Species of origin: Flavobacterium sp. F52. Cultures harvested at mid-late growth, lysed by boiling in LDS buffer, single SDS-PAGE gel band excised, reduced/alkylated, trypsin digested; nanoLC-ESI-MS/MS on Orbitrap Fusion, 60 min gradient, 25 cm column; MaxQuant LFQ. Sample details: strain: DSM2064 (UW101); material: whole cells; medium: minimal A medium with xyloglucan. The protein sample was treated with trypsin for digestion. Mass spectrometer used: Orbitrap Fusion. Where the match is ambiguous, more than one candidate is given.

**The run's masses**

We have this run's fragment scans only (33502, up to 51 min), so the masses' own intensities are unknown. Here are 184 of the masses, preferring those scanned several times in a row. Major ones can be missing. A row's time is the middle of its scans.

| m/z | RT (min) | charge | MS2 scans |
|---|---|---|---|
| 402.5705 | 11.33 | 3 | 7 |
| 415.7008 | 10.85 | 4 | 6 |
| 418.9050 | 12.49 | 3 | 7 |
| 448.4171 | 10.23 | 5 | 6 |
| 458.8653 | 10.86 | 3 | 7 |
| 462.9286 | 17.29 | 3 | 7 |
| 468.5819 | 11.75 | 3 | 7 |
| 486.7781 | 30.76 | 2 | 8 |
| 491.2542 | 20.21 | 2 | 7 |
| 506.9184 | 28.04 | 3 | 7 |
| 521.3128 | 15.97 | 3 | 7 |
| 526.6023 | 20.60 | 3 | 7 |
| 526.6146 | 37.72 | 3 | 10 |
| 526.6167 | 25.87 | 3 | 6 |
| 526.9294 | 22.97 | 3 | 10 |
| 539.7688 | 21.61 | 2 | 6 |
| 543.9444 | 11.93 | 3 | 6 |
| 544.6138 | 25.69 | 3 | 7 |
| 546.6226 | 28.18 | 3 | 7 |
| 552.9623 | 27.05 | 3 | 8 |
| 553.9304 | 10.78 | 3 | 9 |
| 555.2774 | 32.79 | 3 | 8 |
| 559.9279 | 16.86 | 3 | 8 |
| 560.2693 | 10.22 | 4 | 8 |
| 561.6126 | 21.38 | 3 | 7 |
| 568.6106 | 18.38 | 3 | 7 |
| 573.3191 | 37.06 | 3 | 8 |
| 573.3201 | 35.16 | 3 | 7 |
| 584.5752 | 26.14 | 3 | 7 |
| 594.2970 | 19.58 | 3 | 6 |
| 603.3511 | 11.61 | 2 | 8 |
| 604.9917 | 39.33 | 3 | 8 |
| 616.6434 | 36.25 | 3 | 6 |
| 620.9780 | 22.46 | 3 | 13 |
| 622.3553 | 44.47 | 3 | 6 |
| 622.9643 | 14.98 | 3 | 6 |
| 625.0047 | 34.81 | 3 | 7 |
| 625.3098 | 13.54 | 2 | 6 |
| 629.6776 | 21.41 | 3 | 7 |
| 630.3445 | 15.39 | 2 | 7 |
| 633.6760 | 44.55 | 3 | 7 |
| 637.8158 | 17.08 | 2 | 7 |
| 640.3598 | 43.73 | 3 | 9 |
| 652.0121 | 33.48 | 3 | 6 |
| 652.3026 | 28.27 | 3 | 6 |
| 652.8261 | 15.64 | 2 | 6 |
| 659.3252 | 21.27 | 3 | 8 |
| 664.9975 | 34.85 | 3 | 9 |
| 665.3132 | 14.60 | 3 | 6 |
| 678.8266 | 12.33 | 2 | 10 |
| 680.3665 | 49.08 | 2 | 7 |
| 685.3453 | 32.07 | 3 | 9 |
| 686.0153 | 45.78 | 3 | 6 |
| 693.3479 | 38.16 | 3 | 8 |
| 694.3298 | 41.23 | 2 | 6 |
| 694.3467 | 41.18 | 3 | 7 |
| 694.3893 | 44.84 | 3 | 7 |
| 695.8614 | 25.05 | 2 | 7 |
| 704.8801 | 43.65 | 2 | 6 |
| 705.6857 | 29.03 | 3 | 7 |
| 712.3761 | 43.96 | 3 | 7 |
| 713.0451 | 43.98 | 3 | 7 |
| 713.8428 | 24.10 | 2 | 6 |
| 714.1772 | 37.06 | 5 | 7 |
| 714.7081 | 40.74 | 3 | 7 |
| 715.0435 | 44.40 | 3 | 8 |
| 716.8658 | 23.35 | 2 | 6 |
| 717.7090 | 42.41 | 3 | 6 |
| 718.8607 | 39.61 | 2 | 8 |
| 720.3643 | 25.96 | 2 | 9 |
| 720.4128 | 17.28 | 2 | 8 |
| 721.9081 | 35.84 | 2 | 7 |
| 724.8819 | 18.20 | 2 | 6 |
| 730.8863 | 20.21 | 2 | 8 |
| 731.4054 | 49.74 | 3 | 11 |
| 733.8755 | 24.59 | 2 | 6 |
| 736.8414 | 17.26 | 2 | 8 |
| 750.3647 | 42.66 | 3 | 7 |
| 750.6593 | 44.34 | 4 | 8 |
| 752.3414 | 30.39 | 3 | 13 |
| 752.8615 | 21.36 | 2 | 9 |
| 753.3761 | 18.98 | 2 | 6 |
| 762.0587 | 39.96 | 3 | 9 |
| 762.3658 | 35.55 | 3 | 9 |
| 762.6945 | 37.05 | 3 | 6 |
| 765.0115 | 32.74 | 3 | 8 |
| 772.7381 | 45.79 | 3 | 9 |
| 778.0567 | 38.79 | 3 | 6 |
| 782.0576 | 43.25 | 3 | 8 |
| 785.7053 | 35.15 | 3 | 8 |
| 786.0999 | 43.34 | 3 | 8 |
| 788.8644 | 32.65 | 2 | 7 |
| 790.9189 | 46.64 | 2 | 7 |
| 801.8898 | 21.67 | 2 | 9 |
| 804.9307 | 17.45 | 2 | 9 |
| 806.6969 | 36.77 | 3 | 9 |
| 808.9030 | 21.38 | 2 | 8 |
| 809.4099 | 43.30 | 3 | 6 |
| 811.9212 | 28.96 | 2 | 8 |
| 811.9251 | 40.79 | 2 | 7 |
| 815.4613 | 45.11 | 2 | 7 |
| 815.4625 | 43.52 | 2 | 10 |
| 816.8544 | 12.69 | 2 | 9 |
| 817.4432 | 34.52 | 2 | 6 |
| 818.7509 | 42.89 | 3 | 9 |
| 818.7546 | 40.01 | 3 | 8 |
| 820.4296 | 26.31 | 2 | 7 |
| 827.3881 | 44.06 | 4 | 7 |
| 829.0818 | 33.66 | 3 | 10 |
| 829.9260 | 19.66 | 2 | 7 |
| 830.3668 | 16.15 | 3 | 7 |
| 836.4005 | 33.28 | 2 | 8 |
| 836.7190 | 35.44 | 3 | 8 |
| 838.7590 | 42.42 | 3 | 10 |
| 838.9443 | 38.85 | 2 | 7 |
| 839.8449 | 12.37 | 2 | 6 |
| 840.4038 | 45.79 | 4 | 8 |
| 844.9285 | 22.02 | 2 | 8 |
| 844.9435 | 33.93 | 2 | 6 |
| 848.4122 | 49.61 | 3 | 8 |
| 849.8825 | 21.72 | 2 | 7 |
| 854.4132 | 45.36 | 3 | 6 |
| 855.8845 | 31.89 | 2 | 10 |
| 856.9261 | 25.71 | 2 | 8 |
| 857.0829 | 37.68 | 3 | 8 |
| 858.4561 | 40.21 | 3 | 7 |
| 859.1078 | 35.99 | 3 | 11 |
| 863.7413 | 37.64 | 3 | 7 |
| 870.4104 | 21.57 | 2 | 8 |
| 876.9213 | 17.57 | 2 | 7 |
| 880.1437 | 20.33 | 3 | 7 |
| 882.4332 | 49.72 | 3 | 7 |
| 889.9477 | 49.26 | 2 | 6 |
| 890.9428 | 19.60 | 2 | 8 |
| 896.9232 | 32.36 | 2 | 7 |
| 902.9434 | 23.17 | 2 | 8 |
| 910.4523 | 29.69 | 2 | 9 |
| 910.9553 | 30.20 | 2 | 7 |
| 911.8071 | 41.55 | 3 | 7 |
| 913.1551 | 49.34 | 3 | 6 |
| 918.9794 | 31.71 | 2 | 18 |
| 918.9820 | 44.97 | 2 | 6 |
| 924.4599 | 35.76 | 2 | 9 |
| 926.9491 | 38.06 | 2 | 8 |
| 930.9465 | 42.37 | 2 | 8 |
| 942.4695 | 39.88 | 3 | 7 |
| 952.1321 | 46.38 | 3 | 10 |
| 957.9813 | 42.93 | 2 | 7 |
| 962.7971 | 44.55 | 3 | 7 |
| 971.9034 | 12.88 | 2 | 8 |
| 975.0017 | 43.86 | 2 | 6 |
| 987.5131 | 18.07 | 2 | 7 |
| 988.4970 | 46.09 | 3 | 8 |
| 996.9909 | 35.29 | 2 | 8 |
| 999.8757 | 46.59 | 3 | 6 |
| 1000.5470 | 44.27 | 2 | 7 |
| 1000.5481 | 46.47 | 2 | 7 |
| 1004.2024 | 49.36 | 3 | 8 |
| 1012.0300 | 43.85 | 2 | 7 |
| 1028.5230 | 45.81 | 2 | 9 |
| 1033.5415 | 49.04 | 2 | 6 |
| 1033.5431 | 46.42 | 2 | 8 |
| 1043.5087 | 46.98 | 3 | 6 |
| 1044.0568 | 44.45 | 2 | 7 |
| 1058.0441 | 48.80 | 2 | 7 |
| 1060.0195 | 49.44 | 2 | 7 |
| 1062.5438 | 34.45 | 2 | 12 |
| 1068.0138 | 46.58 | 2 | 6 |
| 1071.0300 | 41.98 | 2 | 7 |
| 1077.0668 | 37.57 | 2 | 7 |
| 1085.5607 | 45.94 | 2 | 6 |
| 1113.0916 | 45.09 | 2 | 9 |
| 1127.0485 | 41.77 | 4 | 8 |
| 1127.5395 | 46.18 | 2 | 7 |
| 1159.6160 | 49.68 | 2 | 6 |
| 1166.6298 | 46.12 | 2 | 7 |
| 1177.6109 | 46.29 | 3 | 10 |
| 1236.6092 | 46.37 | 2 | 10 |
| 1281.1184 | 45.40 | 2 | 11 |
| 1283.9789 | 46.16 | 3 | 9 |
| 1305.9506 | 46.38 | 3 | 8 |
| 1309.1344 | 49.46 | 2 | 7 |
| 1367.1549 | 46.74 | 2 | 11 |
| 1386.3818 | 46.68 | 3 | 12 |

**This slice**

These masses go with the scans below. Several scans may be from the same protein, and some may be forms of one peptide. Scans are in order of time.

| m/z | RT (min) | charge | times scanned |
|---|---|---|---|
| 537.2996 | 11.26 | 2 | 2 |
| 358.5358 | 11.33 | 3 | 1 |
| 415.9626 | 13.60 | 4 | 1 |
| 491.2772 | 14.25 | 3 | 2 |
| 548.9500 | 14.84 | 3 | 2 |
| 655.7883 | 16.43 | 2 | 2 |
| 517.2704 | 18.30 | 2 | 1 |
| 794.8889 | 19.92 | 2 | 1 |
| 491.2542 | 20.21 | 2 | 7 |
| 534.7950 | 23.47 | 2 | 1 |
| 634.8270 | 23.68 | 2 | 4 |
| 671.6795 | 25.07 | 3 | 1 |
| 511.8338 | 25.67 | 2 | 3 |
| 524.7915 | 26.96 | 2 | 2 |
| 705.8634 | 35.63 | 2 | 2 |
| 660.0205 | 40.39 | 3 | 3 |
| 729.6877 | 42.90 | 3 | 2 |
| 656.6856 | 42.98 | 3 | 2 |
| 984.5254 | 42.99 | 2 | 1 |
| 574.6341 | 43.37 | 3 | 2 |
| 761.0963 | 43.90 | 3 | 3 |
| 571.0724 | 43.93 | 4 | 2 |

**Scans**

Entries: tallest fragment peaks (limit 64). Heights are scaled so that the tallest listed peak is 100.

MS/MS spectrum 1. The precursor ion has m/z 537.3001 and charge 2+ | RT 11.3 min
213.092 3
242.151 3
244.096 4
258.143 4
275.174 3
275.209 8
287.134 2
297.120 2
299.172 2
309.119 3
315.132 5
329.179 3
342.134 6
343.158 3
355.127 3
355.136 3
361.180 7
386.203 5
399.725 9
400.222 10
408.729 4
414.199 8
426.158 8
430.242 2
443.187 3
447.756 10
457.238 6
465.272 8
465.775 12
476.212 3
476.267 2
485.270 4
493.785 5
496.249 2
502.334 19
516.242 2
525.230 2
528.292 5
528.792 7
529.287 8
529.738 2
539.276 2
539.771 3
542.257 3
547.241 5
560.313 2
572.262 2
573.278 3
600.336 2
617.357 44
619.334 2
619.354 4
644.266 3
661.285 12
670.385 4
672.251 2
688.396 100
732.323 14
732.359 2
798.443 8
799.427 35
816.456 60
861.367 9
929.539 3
Match: SGLQADGAVKK (confident)
Protein: Heat shock protein Hsp90 (NU08_4368, A0A444VSM1, Flavobacterium anhuiense)
Fragment assignments:
b3: 258.143
y2: 275.209
int GLQ: 299.172
int DGAV: 343.158
b4: 386.203
y8-H2O 2+: 399.725
y8-NH3 2+: 400.222
y8 2+: 408.729
b5: 457.238
y9 2+: 465.272
y10-NH3 2+: 485.270
y10 2+: 493.785
y5: 502.334
precursor-H2O 2+: 528.292
precursor-NH3 2+: 528.792
b6: 572.262
y6-NH3: 600.336
y6: 617.357
y7-H2O: 670.385
y7: 688.396
y8-H2O: 798.443
y8-NH3: 799.427
y8: 816.456
y9: 929.539

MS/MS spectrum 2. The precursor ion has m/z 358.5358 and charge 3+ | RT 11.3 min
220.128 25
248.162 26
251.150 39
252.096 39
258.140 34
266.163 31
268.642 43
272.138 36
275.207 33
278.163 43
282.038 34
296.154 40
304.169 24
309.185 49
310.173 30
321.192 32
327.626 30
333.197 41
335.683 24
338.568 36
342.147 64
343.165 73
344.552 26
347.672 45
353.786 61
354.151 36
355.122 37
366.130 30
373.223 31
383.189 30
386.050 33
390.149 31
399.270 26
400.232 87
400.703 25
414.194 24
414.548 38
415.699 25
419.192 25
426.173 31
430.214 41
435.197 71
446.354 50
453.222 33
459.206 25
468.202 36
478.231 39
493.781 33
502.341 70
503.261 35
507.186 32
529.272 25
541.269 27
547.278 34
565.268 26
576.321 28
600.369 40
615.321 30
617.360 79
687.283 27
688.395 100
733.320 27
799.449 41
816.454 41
Same neutral mass as scan 1, in a different charge state and at about the same time. Recurring here: that scan's y2, y6, y7, y8 and y10 2+.
Match: SGLQADGAVKK (confident)
Protein: Heat shock protein Hsp90 (NU08_4368, A0A444VSM1, Flavobacterium anhuiense)
Fragment assignments:
y2: 275.207
y6 2+: 309.185
y10 2+: 493.781
y6: 617.360
y7: 688.395
y8: 816.454

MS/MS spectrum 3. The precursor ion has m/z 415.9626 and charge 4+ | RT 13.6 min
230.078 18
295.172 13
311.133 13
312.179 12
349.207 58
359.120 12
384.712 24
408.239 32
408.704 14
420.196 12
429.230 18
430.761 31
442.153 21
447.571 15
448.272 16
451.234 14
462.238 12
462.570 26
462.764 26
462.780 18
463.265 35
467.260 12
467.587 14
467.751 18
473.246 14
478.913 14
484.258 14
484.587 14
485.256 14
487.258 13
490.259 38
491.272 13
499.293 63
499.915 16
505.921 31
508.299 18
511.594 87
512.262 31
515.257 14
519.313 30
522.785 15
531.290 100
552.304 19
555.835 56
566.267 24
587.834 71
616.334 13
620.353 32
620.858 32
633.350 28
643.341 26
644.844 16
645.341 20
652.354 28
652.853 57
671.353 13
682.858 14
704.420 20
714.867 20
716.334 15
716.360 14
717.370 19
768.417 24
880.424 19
Match: GADNELHRPVM(+15.99)IHR (confident)
Protein: Threonine--tRNA ligase (thrS, A0ABY0M127, Flavobacterium anhuiense)
Fragment assignments:
y2: 312.179
int DNE: 359.120
y6 2+: 384.712
y3-NH3: 408.239
y7-CH4SO 2+: 430.761
y7 2+: 462.764
y11 3+: 473.246
y8-CH4SO 2+: 499.293
y4-CH4SO: 508.299
y12 3+: 511.594
y8-NH3 2+: 522.785
y8 2+: 531.290
y9-CH4SO 2+: 555.835
y9 2+: 587.834
y10-CH4SO 2+: 620.353
y10-CH4SO 2+ 13C: 620.858
y10-H2O 2+: 643.341
y10 2+: 652.354
y6-CH4SO: 704.420
y6: 768.417

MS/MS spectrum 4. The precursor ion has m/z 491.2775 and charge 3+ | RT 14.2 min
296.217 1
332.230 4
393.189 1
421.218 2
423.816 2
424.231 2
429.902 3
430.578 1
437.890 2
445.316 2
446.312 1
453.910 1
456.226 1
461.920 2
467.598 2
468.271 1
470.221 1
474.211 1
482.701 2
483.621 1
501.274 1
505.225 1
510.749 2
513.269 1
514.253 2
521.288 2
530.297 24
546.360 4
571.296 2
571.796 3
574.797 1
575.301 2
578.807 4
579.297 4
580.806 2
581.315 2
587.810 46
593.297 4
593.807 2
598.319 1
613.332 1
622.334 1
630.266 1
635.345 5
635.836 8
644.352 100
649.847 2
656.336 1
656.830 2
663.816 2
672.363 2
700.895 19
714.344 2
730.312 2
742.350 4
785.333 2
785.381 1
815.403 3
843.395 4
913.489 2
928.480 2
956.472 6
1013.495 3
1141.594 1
Match: ALIDNRNETIGKK (confident)
Protein: Threonine--tRNA ligase (thrS, A0ABY0M127, Flavobacterium anhuiense)
Fragment assignments:
y3: 332.230
y11 3+: 429.902
y4: 445.316
y12 3+: 467.598
y9-H2O 2+: 521.288
y9 2+: 530.297
y5: 546.360
y10-H2O 2+: 578.807
y10-NH3 2+: 579.297
y10 2+: 587.810
y11-H2O 2+: 635.345
y11-NH3 2+: 635.836
y11 2+: 644.352
y12 2+: 700.895

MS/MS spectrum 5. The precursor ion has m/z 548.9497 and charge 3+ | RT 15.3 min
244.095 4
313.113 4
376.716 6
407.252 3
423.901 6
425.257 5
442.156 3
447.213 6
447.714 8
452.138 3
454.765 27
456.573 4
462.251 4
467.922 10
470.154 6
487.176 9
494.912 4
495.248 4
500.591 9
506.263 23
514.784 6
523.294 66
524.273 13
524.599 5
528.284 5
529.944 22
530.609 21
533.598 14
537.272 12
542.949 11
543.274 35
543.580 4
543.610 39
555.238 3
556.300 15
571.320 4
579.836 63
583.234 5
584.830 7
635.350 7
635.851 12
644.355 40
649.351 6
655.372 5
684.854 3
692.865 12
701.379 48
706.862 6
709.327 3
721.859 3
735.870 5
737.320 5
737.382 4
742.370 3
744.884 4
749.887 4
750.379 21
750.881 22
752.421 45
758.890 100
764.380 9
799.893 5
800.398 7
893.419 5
Compared with scan 3, the neutral mass is about 15.99 Da lighter. Shifted by that mass, divided by the ion's charge: that scan's y6 to 752.421, y6 2+ to 376.716, y7 2+ to 454.765, y8 2+ to 523.294, y9 2+ to 579.836.
Match: GADNELHRPVMIHR (confident)
Protein: Threonine--tRNA ligase (thrS, A0ABY0M127, Flavobacterium anhuiense)
Fragment assignments:
b3: 244.095
y6 2+: 376.716
y3-H2O: 407.252
y3: 425.257
b8 2+: 447.213
y7 2+: 454.765
y11 3+: 467.922
b5-NH3: 470.154
b5: 487.176
y12 3+: 506.263
y8-NH3 2+: 514.784
y8 2+: 523.294
y13 3+: 529.944
precursor-H2O 3+: 542.949
precursor-NH3 3+: 543.274
precursor-NH3 3+ 13C: 543.610
y4: 556.300
y9-NH3 2+: 571.320
y9 2+: 579.836
b6-NH3: 583.234
y10-H2O 2+: 635.350
y10-NH3 2+: 635.851
y10 2+: 644.355
y5: 655.372
y11-NH3 2+: 692.865
y11 2+: 701.379
a7: 709.327
b13 2+: 735.870
b7: 737.320
y12-H2O 2+: 749.887
y12-NH3 2+: 750.379
y12-NH3 2+ 13C: 750.881
y6: 752.421
y12 2+: 758.890
b8: 893.419

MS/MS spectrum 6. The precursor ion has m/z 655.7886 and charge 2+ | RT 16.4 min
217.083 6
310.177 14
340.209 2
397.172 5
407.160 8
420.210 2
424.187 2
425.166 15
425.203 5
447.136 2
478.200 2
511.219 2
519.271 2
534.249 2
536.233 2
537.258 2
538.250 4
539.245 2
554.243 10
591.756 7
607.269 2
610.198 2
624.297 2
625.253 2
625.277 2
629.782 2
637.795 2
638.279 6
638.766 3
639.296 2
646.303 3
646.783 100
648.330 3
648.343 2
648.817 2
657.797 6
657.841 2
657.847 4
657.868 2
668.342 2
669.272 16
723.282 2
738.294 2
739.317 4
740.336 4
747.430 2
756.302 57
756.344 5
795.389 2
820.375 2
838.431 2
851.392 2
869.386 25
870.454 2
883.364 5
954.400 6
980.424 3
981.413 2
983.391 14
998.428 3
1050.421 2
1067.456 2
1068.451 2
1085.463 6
Match: QPSELSDEDYK (confident)
Protein: Heat shock protein Hsp90 (NU08_4368, A0A444VSM1, Flavobacterium anhuiense)
Fragment assignments:
int SE: 217.083
y2: 310.177
b4-H2O: 424.187
b4-NH3: 425.166
y3: 425.203
int SDED: 447.136
y4-H2O: 536.233
b5-H2O: 537.258
b5-NH3: 538.250
y4: 554.243
y10 2+: 591.756
b6-H2O: 624.297
b6-NH3: 625.277
precursor-H2O 2+: 646.783
y5: 669.272
y6-H2O: 738.294
b7-H2O: 739.317
y6: 756.302
y7: 869.386
y8-H2O: 980.424
y8-NH3: 981.413
b9-H2O: 983.391
y8: 998.428
y9-H2O: 1067.456
y9-H2O 13C: 1068.451
y9: 1085.463

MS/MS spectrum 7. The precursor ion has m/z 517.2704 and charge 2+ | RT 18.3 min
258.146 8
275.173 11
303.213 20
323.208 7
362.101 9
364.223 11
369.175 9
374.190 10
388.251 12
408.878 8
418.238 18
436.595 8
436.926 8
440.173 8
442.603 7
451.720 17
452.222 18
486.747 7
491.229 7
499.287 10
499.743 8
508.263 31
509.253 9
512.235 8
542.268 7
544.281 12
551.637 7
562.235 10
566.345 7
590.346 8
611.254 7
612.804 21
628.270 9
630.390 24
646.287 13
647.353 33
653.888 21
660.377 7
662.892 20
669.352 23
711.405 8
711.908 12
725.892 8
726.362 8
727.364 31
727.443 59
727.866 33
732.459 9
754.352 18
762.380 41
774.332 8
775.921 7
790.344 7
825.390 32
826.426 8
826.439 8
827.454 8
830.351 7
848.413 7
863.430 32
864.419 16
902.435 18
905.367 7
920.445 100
Match: LGTDMQIQK (confident)
Protein: a variant or close relative of Heat shock protein Hsp90 (NU08_4368, A0A444VSM1, Flavobacterium anhuiense)
Fragment assignments:
y2-NH3: 258.146
y2: 275.173
b4-H2O: 369.175
y3: 388.251
y8-H2O 2+: 451.720
y8-NH3 2+: 452.222
y4-NH3: 499.287
precursor-H2O 2+: 508.263
b6-H2O: 628.270
b6: 646.287
y5: 647.353
y6: 762.380
y7: 863.430
y8-H2O: 902.435
y8: 920.445

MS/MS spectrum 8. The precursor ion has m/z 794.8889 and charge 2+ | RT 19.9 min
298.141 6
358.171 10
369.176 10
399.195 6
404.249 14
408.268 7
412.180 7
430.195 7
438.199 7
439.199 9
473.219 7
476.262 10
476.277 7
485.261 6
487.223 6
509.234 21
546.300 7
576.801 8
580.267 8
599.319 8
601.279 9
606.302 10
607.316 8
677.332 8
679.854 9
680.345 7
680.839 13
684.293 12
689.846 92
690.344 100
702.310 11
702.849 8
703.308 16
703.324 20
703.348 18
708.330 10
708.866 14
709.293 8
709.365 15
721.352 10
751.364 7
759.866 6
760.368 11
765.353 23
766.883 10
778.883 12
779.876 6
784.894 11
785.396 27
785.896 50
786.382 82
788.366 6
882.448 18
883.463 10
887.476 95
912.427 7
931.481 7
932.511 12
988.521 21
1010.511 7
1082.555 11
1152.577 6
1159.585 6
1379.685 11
Match: GDKEGNTPLMAAASAR (probable)
Fragment assignments:
b4-H2O: 412.180
b4: 430.195
b5: 487.223
y6: 546.300
y7: 677.332
b7-H2O: 684.293
b7: 702.310
y14 2+: 708.866
y14 2+ 13C: 709.365
precursor-H2O 2+: 785.896
precursor-NH3 2+: 786.382
y9: 887.476
b9: 912.427
y10: 988.521
y12: 1159.585

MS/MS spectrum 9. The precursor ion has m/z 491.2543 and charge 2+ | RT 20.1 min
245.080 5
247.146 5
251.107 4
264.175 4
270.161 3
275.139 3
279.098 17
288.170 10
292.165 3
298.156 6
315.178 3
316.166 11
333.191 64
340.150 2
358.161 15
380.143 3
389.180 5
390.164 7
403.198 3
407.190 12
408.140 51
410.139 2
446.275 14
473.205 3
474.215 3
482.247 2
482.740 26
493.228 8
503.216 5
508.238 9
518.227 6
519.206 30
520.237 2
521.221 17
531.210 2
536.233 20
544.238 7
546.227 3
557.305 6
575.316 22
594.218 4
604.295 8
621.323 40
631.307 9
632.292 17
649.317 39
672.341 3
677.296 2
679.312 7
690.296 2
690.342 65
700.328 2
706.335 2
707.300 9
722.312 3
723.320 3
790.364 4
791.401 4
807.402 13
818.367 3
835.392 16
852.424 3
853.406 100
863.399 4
Match: KYDEIWK (confident)
Protein: Nickel uptake substrate-specific transmembrane region (BB050_00357, A0AAC9GGQ5, Flavobacterium anhuiense)
Fragment assignments:
b2-NH3: 275.139
int YD: 279.098
b2: 292.165
y2-H2O: 315.178
y2-NH3: 316.166
y2: 333.191
int DEI-H2O: 340.150
int DEI: 358.161
b3-H2O: 389.180
b3-NH3: 390.164
b3: 407.190
int YDE: 408.140
y3: 446.275
precursor-H2O 2+: 482.247
precursor-NH3 2+: 482.740
a4: 508.238
b4-H2O: 518.227
b4-NH3: 519.206
int YDEI: 521.221
b4: 536.233
int DEIW: 544.238
y4-H2O: 557.305
y4: 575.316
a5: 621.323
b5-H2O: 631.307
b5-NH3: 632.292
b5: 649.317
y5: 690.342
a6: 807.402
b6-NH3: 818.367
b6: 835.392
y6: 853.406

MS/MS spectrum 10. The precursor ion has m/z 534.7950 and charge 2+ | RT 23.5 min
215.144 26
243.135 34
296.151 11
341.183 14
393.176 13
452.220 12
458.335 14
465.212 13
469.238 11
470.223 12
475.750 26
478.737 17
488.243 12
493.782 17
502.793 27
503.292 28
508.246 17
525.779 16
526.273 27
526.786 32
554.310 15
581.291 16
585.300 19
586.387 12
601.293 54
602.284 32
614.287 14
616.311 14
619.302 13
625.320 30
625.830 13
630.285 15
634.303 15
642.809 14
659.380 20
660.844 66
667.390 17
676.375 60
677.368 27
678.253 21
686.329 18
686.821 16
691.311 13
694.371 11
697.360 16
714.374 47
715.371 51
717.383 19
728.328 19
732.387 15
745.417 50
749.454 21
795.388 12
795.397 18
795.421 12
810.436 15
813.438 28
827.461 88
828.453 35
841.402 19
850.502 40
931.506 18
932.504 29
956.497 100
Match: M(+15.99)ATYQIVVK (probable)
Protein: Nickel uptake substrate-specific transmembrane region (BB050_00357, A0AAC9GGQ5, Flavobacterium anhuiense)
Fragment assignments:
y4: 458.335
precursor-CH4SO 2+: 502.793
precursor-CH4SO 2+ 13C: 503.292
precursor-H2O 2+: 525.779
precursor-NH3 2+: 526.273
y5: 586.387
y6: 749.454
y7: 850.502

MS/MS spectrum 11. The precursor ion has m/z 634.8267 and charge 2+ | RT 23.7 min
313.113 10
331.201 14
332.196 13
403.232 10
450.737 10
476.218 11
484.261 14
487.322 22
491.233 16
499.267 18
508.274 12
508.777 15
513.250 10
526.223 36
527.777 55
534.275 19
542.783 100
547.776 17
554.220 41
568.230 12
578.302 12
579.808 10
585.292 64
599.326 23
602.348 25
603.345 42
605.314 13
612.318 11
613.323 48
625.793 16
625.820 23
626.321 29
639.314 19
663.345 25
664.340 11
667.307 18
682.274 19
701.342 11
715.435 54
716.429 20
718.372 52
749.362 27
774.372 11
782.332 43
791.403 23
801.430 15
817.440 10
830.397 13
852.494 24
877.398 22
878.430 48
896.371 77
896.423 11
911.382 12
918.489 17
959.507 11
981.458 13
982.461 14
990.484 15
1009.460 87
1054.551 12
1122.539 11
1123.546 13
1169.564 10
Match: VDSDHIDNLIK (confident)
Protein: Heat shock protein Hsp90 (NU08_4368, A0A444VSM1, Flavobacterium anhuiense)
Fragment assignments:
y8 2+: 484.261
y4: 487.322
a5: 526.223
y9 2+: 527.777
b5: 554.220
y10 2+: 585.292
y5: 602.348
precursor-H2O 2+: 625.820
precursor-NH3 2+: 626.321
b6: 667.307
y6: 715.435
b7: 782.332
y7: 852.494
b8: 896.371
a9: 981.458
a9 13C: 982.461
b9: 1009.460
y9: 1054.551
b10: 1122.539
b10 13C: 1123.546
y10: 1169.564

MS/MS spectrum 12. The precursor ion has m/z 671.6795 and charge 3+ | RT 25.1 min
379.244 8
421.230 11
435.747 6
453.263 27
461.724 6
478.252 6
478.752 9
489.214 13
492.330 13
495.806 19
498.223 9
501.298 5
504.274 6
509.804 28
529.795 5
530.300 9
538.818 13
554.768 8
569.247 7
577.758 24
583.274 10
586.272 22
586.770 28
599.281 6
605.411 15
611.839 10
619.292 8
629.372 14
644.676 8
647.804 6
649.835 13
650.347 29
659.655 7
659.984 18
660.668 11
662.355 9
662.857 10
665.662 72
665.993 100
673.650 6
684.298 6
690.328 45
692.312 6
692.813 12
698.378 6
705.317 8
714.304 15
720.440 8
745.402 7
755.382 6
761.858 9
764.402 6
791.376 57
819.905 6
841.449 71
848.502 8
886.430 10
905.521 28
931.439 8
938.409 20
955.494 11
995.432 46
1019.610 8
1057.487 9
Match: KIHIIDQGLGM(+15.99)TADEVEK (confident)
Protein: Heat shock protein Hsp90 (NU08_4368, A0A444VSM1, Flavobacterium anhuiense)
Fragment assignments:
b3: 379.244
b8 2+: 453.263
y9-H2O 2+: 489.214
b4: 492.330
y9 2+: 498.223
b9-NH3 2+: 501.298
b9 2+: 509.804
b10-NH3 2+: 529.795
y10 2+: 554.768
y11 2+: 583.274
b5: 605.411
b11 2+: 611.839
y5: 619.292
precursor-CH4SO 3+: 650.347
b12 2+: 662.355
b12 2+ 13C: 662.857
y6: 690.328
b6: 720.440
b14 2+: 755.382
y7: 791.376
b15 2+: 819.905
b7: 848.502
y16 2+: 886.430
b8: 905.521
y9-CH4SO: 931.439
y8: 938.409
y9: 995.432

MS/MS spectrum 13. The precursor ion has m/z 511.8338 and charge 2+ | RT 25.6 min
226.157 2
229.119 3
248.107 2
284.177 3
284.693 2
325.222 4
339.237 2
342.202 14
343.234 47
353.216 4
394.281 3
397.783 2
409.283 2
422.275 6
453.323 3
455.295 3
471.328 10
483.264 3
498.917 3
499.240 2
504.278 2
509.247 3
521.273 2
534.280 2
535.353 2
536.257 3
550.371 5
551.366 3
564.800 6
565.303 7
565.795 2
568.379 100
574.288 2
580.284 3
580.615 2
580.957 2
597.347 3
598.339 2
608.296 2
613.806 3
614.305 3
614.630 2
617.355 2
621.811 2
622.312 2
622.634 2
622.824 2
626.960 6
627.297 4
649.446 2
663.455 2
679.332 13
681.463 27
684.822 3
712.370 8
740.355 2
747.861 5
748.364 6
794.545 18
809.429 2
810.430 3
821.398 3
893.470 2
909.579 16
Match: LDIIPKPVK (confident)
Fragment assignments:
b2: 229.119
y5 2+: 284.693
y3-H2O: 325.222
int IPK: 339.237
b3: 342.202
y3: 343.234
y7 2+: 397.783
int PKPV: 422.275
b4: 455.295
y4: 471.328
y5-NH3: 551.366
y5: 568.379
y6: 681.463
y7: 794.545
y8: 909.579

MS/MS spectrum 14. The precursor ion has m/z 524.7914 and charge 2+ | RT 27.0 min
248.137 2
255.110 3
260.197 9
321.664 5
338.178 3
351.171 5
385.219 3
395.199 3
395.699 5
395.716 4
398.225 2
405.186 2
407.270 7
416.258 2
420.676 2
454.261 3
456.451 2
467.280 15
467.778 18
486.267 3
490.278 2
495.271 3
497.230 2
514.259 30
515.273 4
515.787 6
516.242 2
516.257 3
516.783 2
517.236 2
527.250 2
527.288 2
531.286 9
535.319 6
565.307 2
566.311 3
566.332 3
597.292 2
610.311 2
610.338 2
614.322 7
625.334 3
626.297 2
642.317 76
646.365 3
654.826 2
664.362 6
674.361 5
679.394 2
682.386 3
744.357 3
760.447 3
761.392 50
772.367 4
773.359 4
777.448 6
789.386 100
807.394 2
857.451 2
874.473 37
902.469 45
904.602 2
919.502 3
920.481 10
Match: DRLEQFLK (confident)
Protein: Threonine--tRNA ligase (thrS, A0ABY0M127, Flavobacterium anhuiense)
Fragment assignments:
b2-NH3: 255.110
y2: 260.197
b5 2+: 321.664
b3: 385.219
b6 2+: 395.199
y3: 407.270
y7 2+: 467.280
a4: 486.267
b4-NH3: 497.230
b4: 514.259
precursor-H2O 2+: 515.787
y4: 535.319
a5: 614.322
b5: 642.317
y5-H2O: 646.365
y5: 664.362
a6: 761.392
b6-NH3: 772.367
y6: 777.448
b6: 789.386
a7: 874.473
b7: 902.469

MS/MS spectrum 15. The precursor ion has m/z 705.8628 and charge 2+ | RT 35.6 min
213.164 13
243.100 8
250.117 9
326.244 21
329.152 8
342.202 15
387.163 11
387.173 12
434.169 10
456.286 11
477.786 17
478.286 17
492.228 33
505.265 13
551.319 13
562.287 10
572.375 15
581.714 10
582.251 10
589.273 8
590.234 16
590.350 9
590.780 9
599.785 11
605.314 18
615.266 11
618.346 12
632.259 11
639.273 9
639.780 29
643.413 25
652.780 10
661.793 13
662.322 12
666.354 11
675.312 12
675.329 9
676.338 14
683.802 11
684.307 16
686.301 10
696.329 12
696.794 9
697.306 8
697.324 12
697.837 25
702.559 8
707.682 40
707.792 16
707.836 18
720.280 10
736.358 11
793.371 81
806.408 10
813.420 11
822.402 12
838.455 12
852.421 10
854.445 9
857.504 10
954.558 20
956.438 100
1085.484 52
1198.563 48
Match: IVLEYGMLSEEK (confident)
Protein: Heat shock protein Hsp90 (NU08_4368, A0A444VSM1, Flavobacterium anhuiense)
Fragment assignments:
b3: 326.244
int VLE: 342.202
y4: 492.228
int VLEY: 505.265
a5: 590.350
y10-H2O 2+: 590.780
y10 2+: 599.785
y5: 605.314
b5: 618.346
y6: 736.358
y7: 793.371
b7: 806.408
y8: 956.438
y9: 1085.484
y10: 1198.563

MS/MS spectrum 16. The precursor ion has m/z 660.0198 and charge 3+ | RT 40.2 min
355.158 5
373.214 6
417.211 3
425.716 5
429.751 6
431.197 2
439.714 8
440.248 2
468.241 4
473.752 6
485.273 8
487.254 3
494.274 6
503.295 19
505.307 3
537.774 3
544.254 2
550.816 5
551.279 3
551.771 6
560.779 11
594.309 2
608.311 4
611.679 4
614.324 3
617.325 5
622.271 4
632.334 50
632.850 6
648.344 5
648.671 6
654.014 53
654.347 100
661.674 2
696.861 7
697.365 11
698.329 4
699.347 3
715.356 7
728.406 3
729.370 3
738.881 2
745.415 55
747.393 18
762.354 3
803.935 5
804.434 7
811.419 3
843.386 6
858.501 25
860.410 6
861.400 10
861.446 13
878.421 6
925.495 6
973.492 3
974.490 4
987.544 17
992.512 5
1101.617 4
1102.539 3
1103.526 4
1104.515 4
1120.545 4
Match: QKDLTEYLELLEEAKR (confident)
Protein: Threonine--tRNA ligase (thrS, A0ABY0M127, Flavobacterium anhuiense)
Fragment assignments:
b3-NH3: 355.158
y6 2+: 373.214
y7 2+: 429.751
b7-NH3 2+: 431.197
b7 2+: 439.714
b4-NH3: 468.241
b4: 485.273
b8-H2O 2+: 487.254
y8 2+: 494.274
y4: 503.295
y9 2+: 550.816
b9-H2O 2+: 551.771
b9 2+: 560.779
b10-H2O 2+: 608.311
y5-H2O: 614.324
b10 2+: 617.325
y5: 632.334
precursor-H2O 3+: 654.014
precursor-NH3 3+: 654.347
y11 2+: 696.861
y11 2+ 13C: 697.365
b6-NH3: 698.329
b6: 715.356
b12-H2O 2+: 729.370
y12-NH3 2+: 738.881
y6: 745.415
y12 2+: 747.393
y13 2+: 803.935
y13 2+ 13C: 804.434
y7: 858.501
b7-H2O: 860.410
b7-NH3: 861.400
y14 2+: 861.446
b7: 878.421
y15 2+: 925.495
b8-H2O: 973.492
b8-NH3: 974.490
y8: 987.544
b9-H2O: 1102.539
b9-NH3: 1103.526
b9: 1120.545

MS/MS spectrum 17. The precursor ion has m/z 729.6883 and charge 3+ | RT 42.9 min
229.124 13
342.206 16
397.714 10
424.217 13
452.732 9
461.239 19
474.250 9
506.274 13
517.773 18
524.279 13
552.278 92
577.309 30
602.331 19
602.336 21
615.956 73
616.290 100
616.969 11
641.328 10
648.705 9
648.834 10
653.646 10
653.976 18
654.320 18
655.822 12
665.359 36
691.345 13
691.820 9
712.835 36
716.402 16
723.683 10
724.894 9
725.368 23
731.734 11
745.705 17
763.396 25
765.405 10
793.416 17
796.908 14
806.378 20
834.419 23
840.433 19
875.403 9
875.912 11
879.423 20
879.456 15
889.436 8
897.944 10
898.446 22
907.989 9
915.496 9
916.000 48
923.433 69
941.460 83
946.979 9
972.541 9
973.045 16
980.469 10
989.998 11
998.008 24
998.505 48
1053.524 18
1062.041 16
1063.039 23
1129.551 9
Match: DLLPHIDKDDFDWASLMR (probable)
Fragment assignments:
b3: 342.206
y4: 506.274
b9 2+: 524.279
y5: 577.309
y15 3+: 615.956
y15 3+ 13C: 616.290
y17 3+: 691.345
b12 2+: 712.835
precursor-H2O 3+: 723.683
y6: 763.396
y13 2+: 806.378
b15-H2O 2+: 875.912
b8-NH3: 915.496
y15 2+: 923.433
b16 2+: 941.460

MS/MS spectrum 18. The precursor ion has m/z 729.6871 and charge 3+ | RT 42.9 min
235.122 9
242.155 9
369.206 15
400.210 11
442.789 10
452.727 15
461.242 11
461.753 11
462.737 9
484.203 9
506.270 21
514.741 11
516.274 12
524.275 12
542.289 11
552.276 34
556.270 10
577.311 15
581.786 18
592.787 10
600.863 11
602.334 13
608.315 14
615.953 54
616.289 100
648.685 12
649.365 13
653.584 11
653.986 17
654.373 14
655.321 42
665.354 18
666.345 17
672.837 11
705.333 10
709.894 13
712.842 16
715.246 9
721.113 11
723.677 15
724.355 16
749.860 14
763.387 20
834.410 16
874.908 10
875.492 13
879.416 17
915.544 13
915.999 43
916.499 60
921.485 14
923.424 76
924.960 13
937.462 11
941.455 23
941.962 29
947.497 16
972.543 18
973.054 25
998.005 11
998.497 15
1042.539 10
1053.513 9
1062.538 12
Same precursor as scan 17 and at about the same time. Shared peaks include scan 17's b9 2+, b12 2+, b16 2+, y4, y5, y6, y15 2+ and y15 3+.
Match: DLLPHIDKDDFDWASLMR (confident)
Fragment assignments:
y4: 506.270
b9 2+: 524.275
y5: 577.311
b10 2+: 581.786
y15 3+: 615.953
y15 3+ 13C: 616.289
b11 2+: 655.321
b12 2+: 712.842
precursor-H2O 3+: 723.677
y6: 763.387
y14 2+: 874.908
y15 2+: 923.424
b16 2+: 941.455
b16 2+ 13C: 941.962

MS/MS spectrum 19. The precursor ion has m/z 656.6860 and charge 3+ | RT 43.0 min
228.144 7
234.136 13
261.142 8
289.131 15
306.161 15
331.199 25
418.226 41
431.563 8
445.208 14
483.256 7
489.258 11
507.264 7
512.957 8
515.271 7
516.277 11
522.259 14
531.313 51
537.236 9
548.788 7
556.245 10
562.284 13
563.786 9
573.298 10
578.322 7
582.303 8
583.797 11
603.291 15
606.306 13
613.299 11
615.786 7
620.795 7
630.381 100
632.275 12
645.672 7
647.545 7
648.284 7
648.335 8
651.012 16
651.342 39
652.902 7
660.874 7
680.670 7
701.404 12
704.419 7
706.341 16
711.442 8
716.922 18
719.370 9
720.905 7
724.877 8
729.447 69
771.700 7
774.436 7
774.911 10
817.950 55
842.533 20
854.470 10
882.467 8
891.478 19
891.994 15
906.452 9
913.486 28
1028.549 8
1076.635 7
Match: WFSDLKDFSLVVISPSK (confident)
Protein: Nickel uptake substrate-specific transmembrane region (BB050_00357, A0AAC9GGQ5, Flavobacterium anhuiense)
Fragment assignments:
a2: 306.161
y3: 331.199
y4: 418.226
y5: 531.313
y6: 630.381
precursor-NH3 3+: 651.012
y7-H2O: 711.442
y13 2+: 716.922
b12 2+: 719.370
y7: 729.447
y14 2+: 774.436
y15 2+: 817.950
y8: 842.533
y16-H2O 2+: 882.467
y16 2+: 891.478
y10: 1076.635

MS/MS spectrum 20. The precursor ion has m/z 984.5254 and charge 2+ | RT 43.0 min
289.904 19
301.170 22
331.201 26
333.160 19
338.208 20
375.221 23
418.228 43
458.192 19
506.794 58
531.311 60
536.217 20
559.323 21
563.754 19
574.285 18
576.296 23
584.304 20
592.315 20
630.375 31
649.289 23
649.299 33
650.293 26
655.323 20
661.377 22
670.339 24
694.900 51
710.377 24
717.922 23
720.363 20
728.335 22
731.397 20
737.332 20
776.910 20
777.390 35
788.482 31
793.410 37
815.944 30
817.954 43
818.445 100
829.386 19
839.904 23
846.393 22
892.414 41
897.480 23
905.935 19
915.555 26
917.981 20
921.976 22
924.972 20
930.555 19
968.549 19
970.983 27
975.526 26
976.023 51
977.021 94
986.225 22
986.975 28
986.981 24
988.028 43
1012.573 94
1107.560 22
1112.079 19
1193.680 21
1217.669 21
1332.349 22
Same neutral mass as scan 19, in a different charge state and at about the same time. Recurring here: that scan's y3, y4, y5, y6 and y15 2+.
Match: WFSDLKDFSLVVISPSK (confident)
Protein: Nickel uptake substrate-specific transmembrane region (BB050_00357, A0AAC9GGQ5, Flavobacterium anhuiense)
Fragment assignments:
y3: 331.201
y4: 418.228
y5: 531.311
b4: 536.217
b9 2+: 563.754
y6: 630.375
b5: 649.299
b12-H2O 2+: 710.377
b6: 777.390
y15 2+: 817.954
b7: 892.414
precursor-H2O 2+: 975.526
precursor-NH3 2+: 976.023

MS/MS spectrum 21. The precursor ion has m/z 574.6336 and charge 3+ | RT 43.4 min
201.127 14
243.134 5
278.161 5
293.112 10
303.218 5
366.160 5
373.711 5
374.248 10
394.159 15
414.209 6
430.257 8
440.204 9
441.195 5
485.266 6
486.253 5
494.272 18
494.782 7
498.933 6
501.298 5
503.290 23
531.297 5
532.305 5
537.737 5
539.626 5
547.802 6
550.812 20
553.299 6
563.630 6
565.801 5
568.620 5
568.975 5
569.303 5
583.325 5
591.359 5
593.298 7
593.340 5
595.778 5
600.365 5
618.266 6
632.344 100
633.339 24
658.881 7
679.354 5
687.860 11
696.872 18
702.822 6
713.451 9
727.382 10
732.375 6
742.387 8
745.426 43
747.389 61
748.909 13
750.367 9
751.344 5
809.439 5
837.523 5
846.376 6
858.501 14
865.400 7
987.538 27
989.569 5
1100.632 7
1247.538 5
Relative to scan 16, the neutral mass is about 256.16 Da lighter. The peaks in common include scan 16's y5, y6, y7, y8, y8 2+, y9 2+, y11 2+ and y12 2+.
Match: DLTEYLELLEEAKR (confident)
Protein: Threonine--tRNA ligase (thrS, A0ABY0M127, Flavobacterium anhuiense)
Fragment assignments:
a2: 201.127
int LE: 243.134
int EY: 293.112
y2: 303.218
y3: 374.248
int TEY: 394.159
b4-H2O: 441.195
y8-H2O 2+: 485.266
y8 2+: 494.272
y4: 503.290
y9 2+: 550.812
precursor-H2O 3+: 568.620
y5: 632.344
y11-H2O 2+: 687.860
y11 2+: 696.872
y6: 745.426
y12 2+: 747.389
b7-H2O: 846.376
y7: 858.501
y8: 987.538
y9: 1100.632

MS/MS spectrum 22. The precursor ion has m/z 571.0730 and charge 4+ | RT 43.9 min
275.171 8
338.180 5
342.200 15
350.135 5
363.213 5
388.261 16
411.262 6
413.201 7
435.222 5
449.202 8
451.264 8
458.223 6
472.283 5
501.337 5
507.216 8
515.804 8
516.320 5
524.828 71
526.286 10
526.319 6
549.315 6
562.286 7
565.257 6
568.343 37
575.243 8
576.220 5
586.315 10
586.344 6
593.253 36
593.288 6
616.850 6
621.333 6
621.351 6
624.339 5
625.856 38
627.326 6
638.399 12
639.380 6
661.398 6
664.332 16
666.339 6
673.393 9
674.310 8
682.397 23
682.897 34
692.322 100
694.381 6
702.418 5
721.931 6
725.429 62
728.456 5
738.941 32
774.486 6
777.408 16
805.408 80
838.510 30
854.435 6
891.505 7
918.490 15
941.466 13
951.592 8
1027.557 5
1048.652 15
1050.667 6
Match: DKGYEVLLLDSPIISHLIQK (confident)
Protein: Heat shock protein Hsp90 (NU08_4368, A0A444VSM1, Flavobacterium anhuiense)
Fragment assignments:
y2: 275.171
int ISH: 338.180
int EVL: 342.200
int GYE: 350.135
y6 2+: 363.213
int SPII: 411.262
int LDSP: 413.201
int GYEV: 449.202
int IISH: 451.264
y4: 501.337
y9-NH3 2+: 516.320
y9 2+: 524.828
a5: 565.257
y10 2+: 568.343
b5-H2O: 575.243
b5-NH3: 576.220
b5: 593.253
y11-H2O 2+: 616.850
y11 2+: 625.856
y5: 638.399
int PIISHL: 661.398
a6: 664.332
y12-H2O 2+: 673.393
b6-H2O: 674.310
y12 2+: 682.397
y12 2+ 13C: 682.897
b6: 692.322
y6: 725.429
y13 2+: 738.941
a7: 777.408
b7: 805.408
y7: 838.510
b8: 918.490
y8: 951.592
y9: 1048.652

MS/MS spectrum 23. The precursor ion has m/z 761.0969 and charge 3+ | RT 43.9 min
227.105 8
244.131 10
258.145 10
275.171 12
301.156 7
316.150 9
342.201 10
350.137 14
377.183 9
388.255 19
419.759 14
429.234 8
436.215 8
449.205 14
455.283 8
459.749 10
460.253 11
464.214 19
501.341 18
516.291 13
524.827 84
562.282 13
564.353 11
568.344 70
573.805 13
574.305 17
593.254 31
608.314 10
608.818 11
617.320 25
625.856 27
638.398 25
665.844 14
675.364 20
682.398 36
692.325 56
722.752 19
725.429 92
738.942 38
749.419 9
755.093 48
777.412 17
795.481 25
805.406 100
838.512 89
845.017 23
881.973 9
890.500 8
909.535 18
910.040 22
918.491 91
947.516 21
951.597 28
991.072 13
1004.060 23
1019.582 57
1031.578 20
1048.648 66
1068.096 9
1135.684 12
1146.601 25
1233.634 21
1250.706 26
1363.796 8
Same neutral mass as scan 22, at another charge and at about the same time. Recurring here: that scan's y7, y8, y9, y9 2+, y10 2+, y11 2+, y12 2+ and y13 2+.
Match: DKGYEVLLLDSPIISHLIQK (confident)
Protein: Heat shock protein Hsp90 (NU08_4368, A0A444VSM1, Flavobacterium anhuiense)
Fragment assignments:
b2-NH3: 227.105
b2: 244.131
y2-NH3: 258.145
y2: 275.171
int LDS: 316.150
int EVL: 342.201
y3: 388.255
y7 2+: 419.759
int LLDS: 429.234
a4: 436.215
int GYEV: 449.205
int EVLL: 455.283
b8 2+: 459.749
b8 2+ 13C: 460.253
b4: 464.214
y4: 501.341
b9 2+: 516.291
y9 2+: 524.827
y10 2+: 568.344
b10 2+: 573.805
b10 2+ 13C: 574.305
b5: 593.254
b11-H2O 2+: 608.314
b11-H2O 2+ 13C: 608.818
b11 2+: 617.320
y11 2+: 625.856
y5: 638.398
b12 2+: 665.844
y12 2+: 682.398
b6: 692.325
y19 3+: 722.752
y6: 725.429
y13 2+: 738.942
precursor-H2O 3+: 755.093
a7: 777.412
y14 2+: 795.481
b7: 805.406
y7: 838.512
y15 2+: 845.017
b16-H2O 2+: 881.973
a8: 890.500
y16 2+: 909.535
y16 2+ 13C: 910.040
b8: 918.491
b17 2+: 947.516
y8: 951.597
y17 2+: 991.072
b18 2+: 1004.060
y18 2+: 1019.582
b9: 1031.578
y9: 1048.648
b19 2+: 1068.096
y10: 1135.684
b10: 1146.601
b11: 1233.634
y11: 1250.706
y12: 1363.796

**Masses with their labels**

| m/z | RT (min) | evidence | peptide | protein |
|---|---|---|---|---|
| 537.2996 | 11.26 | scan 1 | SGLQADGAVKK | Heat shock protein Hsp90 (A0A444VSM1) |
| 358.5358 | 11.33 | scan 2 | SGLQADGAVKK | Heat shock protein Hsp90 (A0A444VSM1) |
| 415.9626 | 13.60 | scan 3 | GADNELHRPVM(+15.99)IHR | thrS |
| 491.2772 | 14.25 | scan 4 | ALIDNRNETIGKK | thrS |
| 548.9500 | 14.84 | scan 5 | GADNELHRPVMIHR | thrS |
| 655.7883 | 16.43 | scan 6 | QPSELSDEDYK | Heat shock protein Hsp90 (A0A444VSM1) |
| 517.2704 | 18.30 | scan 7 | LGTDMQIQK | a variant or close relative of Heat shock protein Hsp90 (A0A444VSM1) |
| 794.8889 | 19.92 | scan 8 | GDKEGNTPLMAAASAR | - |
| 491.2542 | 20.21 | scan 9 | KYDEIWK | Nickel uptake substrate-specific transmembrane region (A0AAC9GGQ5) |
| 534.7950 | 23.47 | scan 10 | M(+15.99)ATYQIVVK | Nickel uptake substrate-specific transmembrane region (A0AAC9GGQ5) |
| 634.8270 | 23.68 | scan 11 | VDSDHIDNLIK | Heat shock protein Hsp90 (A0A444VSM1) |
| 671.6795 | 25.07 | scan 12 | KIHIIDQGLGM(+15.99)TADEVEK | Heat shock protein Hsp90 (A0A444VSM1) |
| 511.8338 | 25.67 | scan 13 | LDIIPKPVK | - |
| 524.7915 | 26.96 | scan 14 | DRLEQFLK | thrS |
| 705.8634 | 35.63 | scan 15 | IVLEYGMLSEEK | Heat shock protein Hsp90 (A0A444VSM1) |
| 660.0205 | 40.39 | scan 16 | QKDLTEYLELLEEAKR | thrS |
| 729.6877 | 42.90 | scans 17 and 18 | DLLPHIDKDDFDWASLMR | - |
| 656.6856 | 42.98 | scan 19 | WFSDLKDFSLVVISPSK | Nickel uptake substrate-specific transmembrane region (A0AAC9GGQ5) |
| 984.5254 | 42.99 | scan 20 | WFSDLKDFSLVVISPSK | Nickel uptake substrate-specific transmembrane region (A0AAC9GGQ5) |
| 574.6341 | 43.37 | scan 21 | DLTEYLELLEEAKR | thrS |
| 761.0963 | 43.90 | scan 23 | DKGYEVLLLDSPIISHLIQK | Heat shock protein Hsp90 (A0A444VSM1) |
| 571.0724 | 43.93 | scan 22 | DKGYEVLLLDSPIISHLIQK | Heat shock protein Hsp90 (A0A444VSM1) |

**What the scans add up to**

- Scans 1, 2, 6, 7, 11, 12, 15, 22 and 23: 7 peptides of Heat shock protein Hsp90 (NU08_4368, A0A444VSM1, Flavobacterium anhuiense) or of its close relatives.
- Scans 3, 4, 5, 14, 16 and 21: 5 peptides of Threonine--tRNA ligase (thrS, A0ABY0M127, Flavobacterium anhuiense). These scans cover residues 223-238, 273-280, 504-517 and 574-586 of its 648 residues.
- Scans 9, 10, 19 and 20: 3 peptides of Nickel uptake substrate-specific transmembrane region (BB050_00357, A0AAC9GGQ5, Flavobacterium anhuiense). These scans cover residues 61-77 and 226-241 of its 241 residues.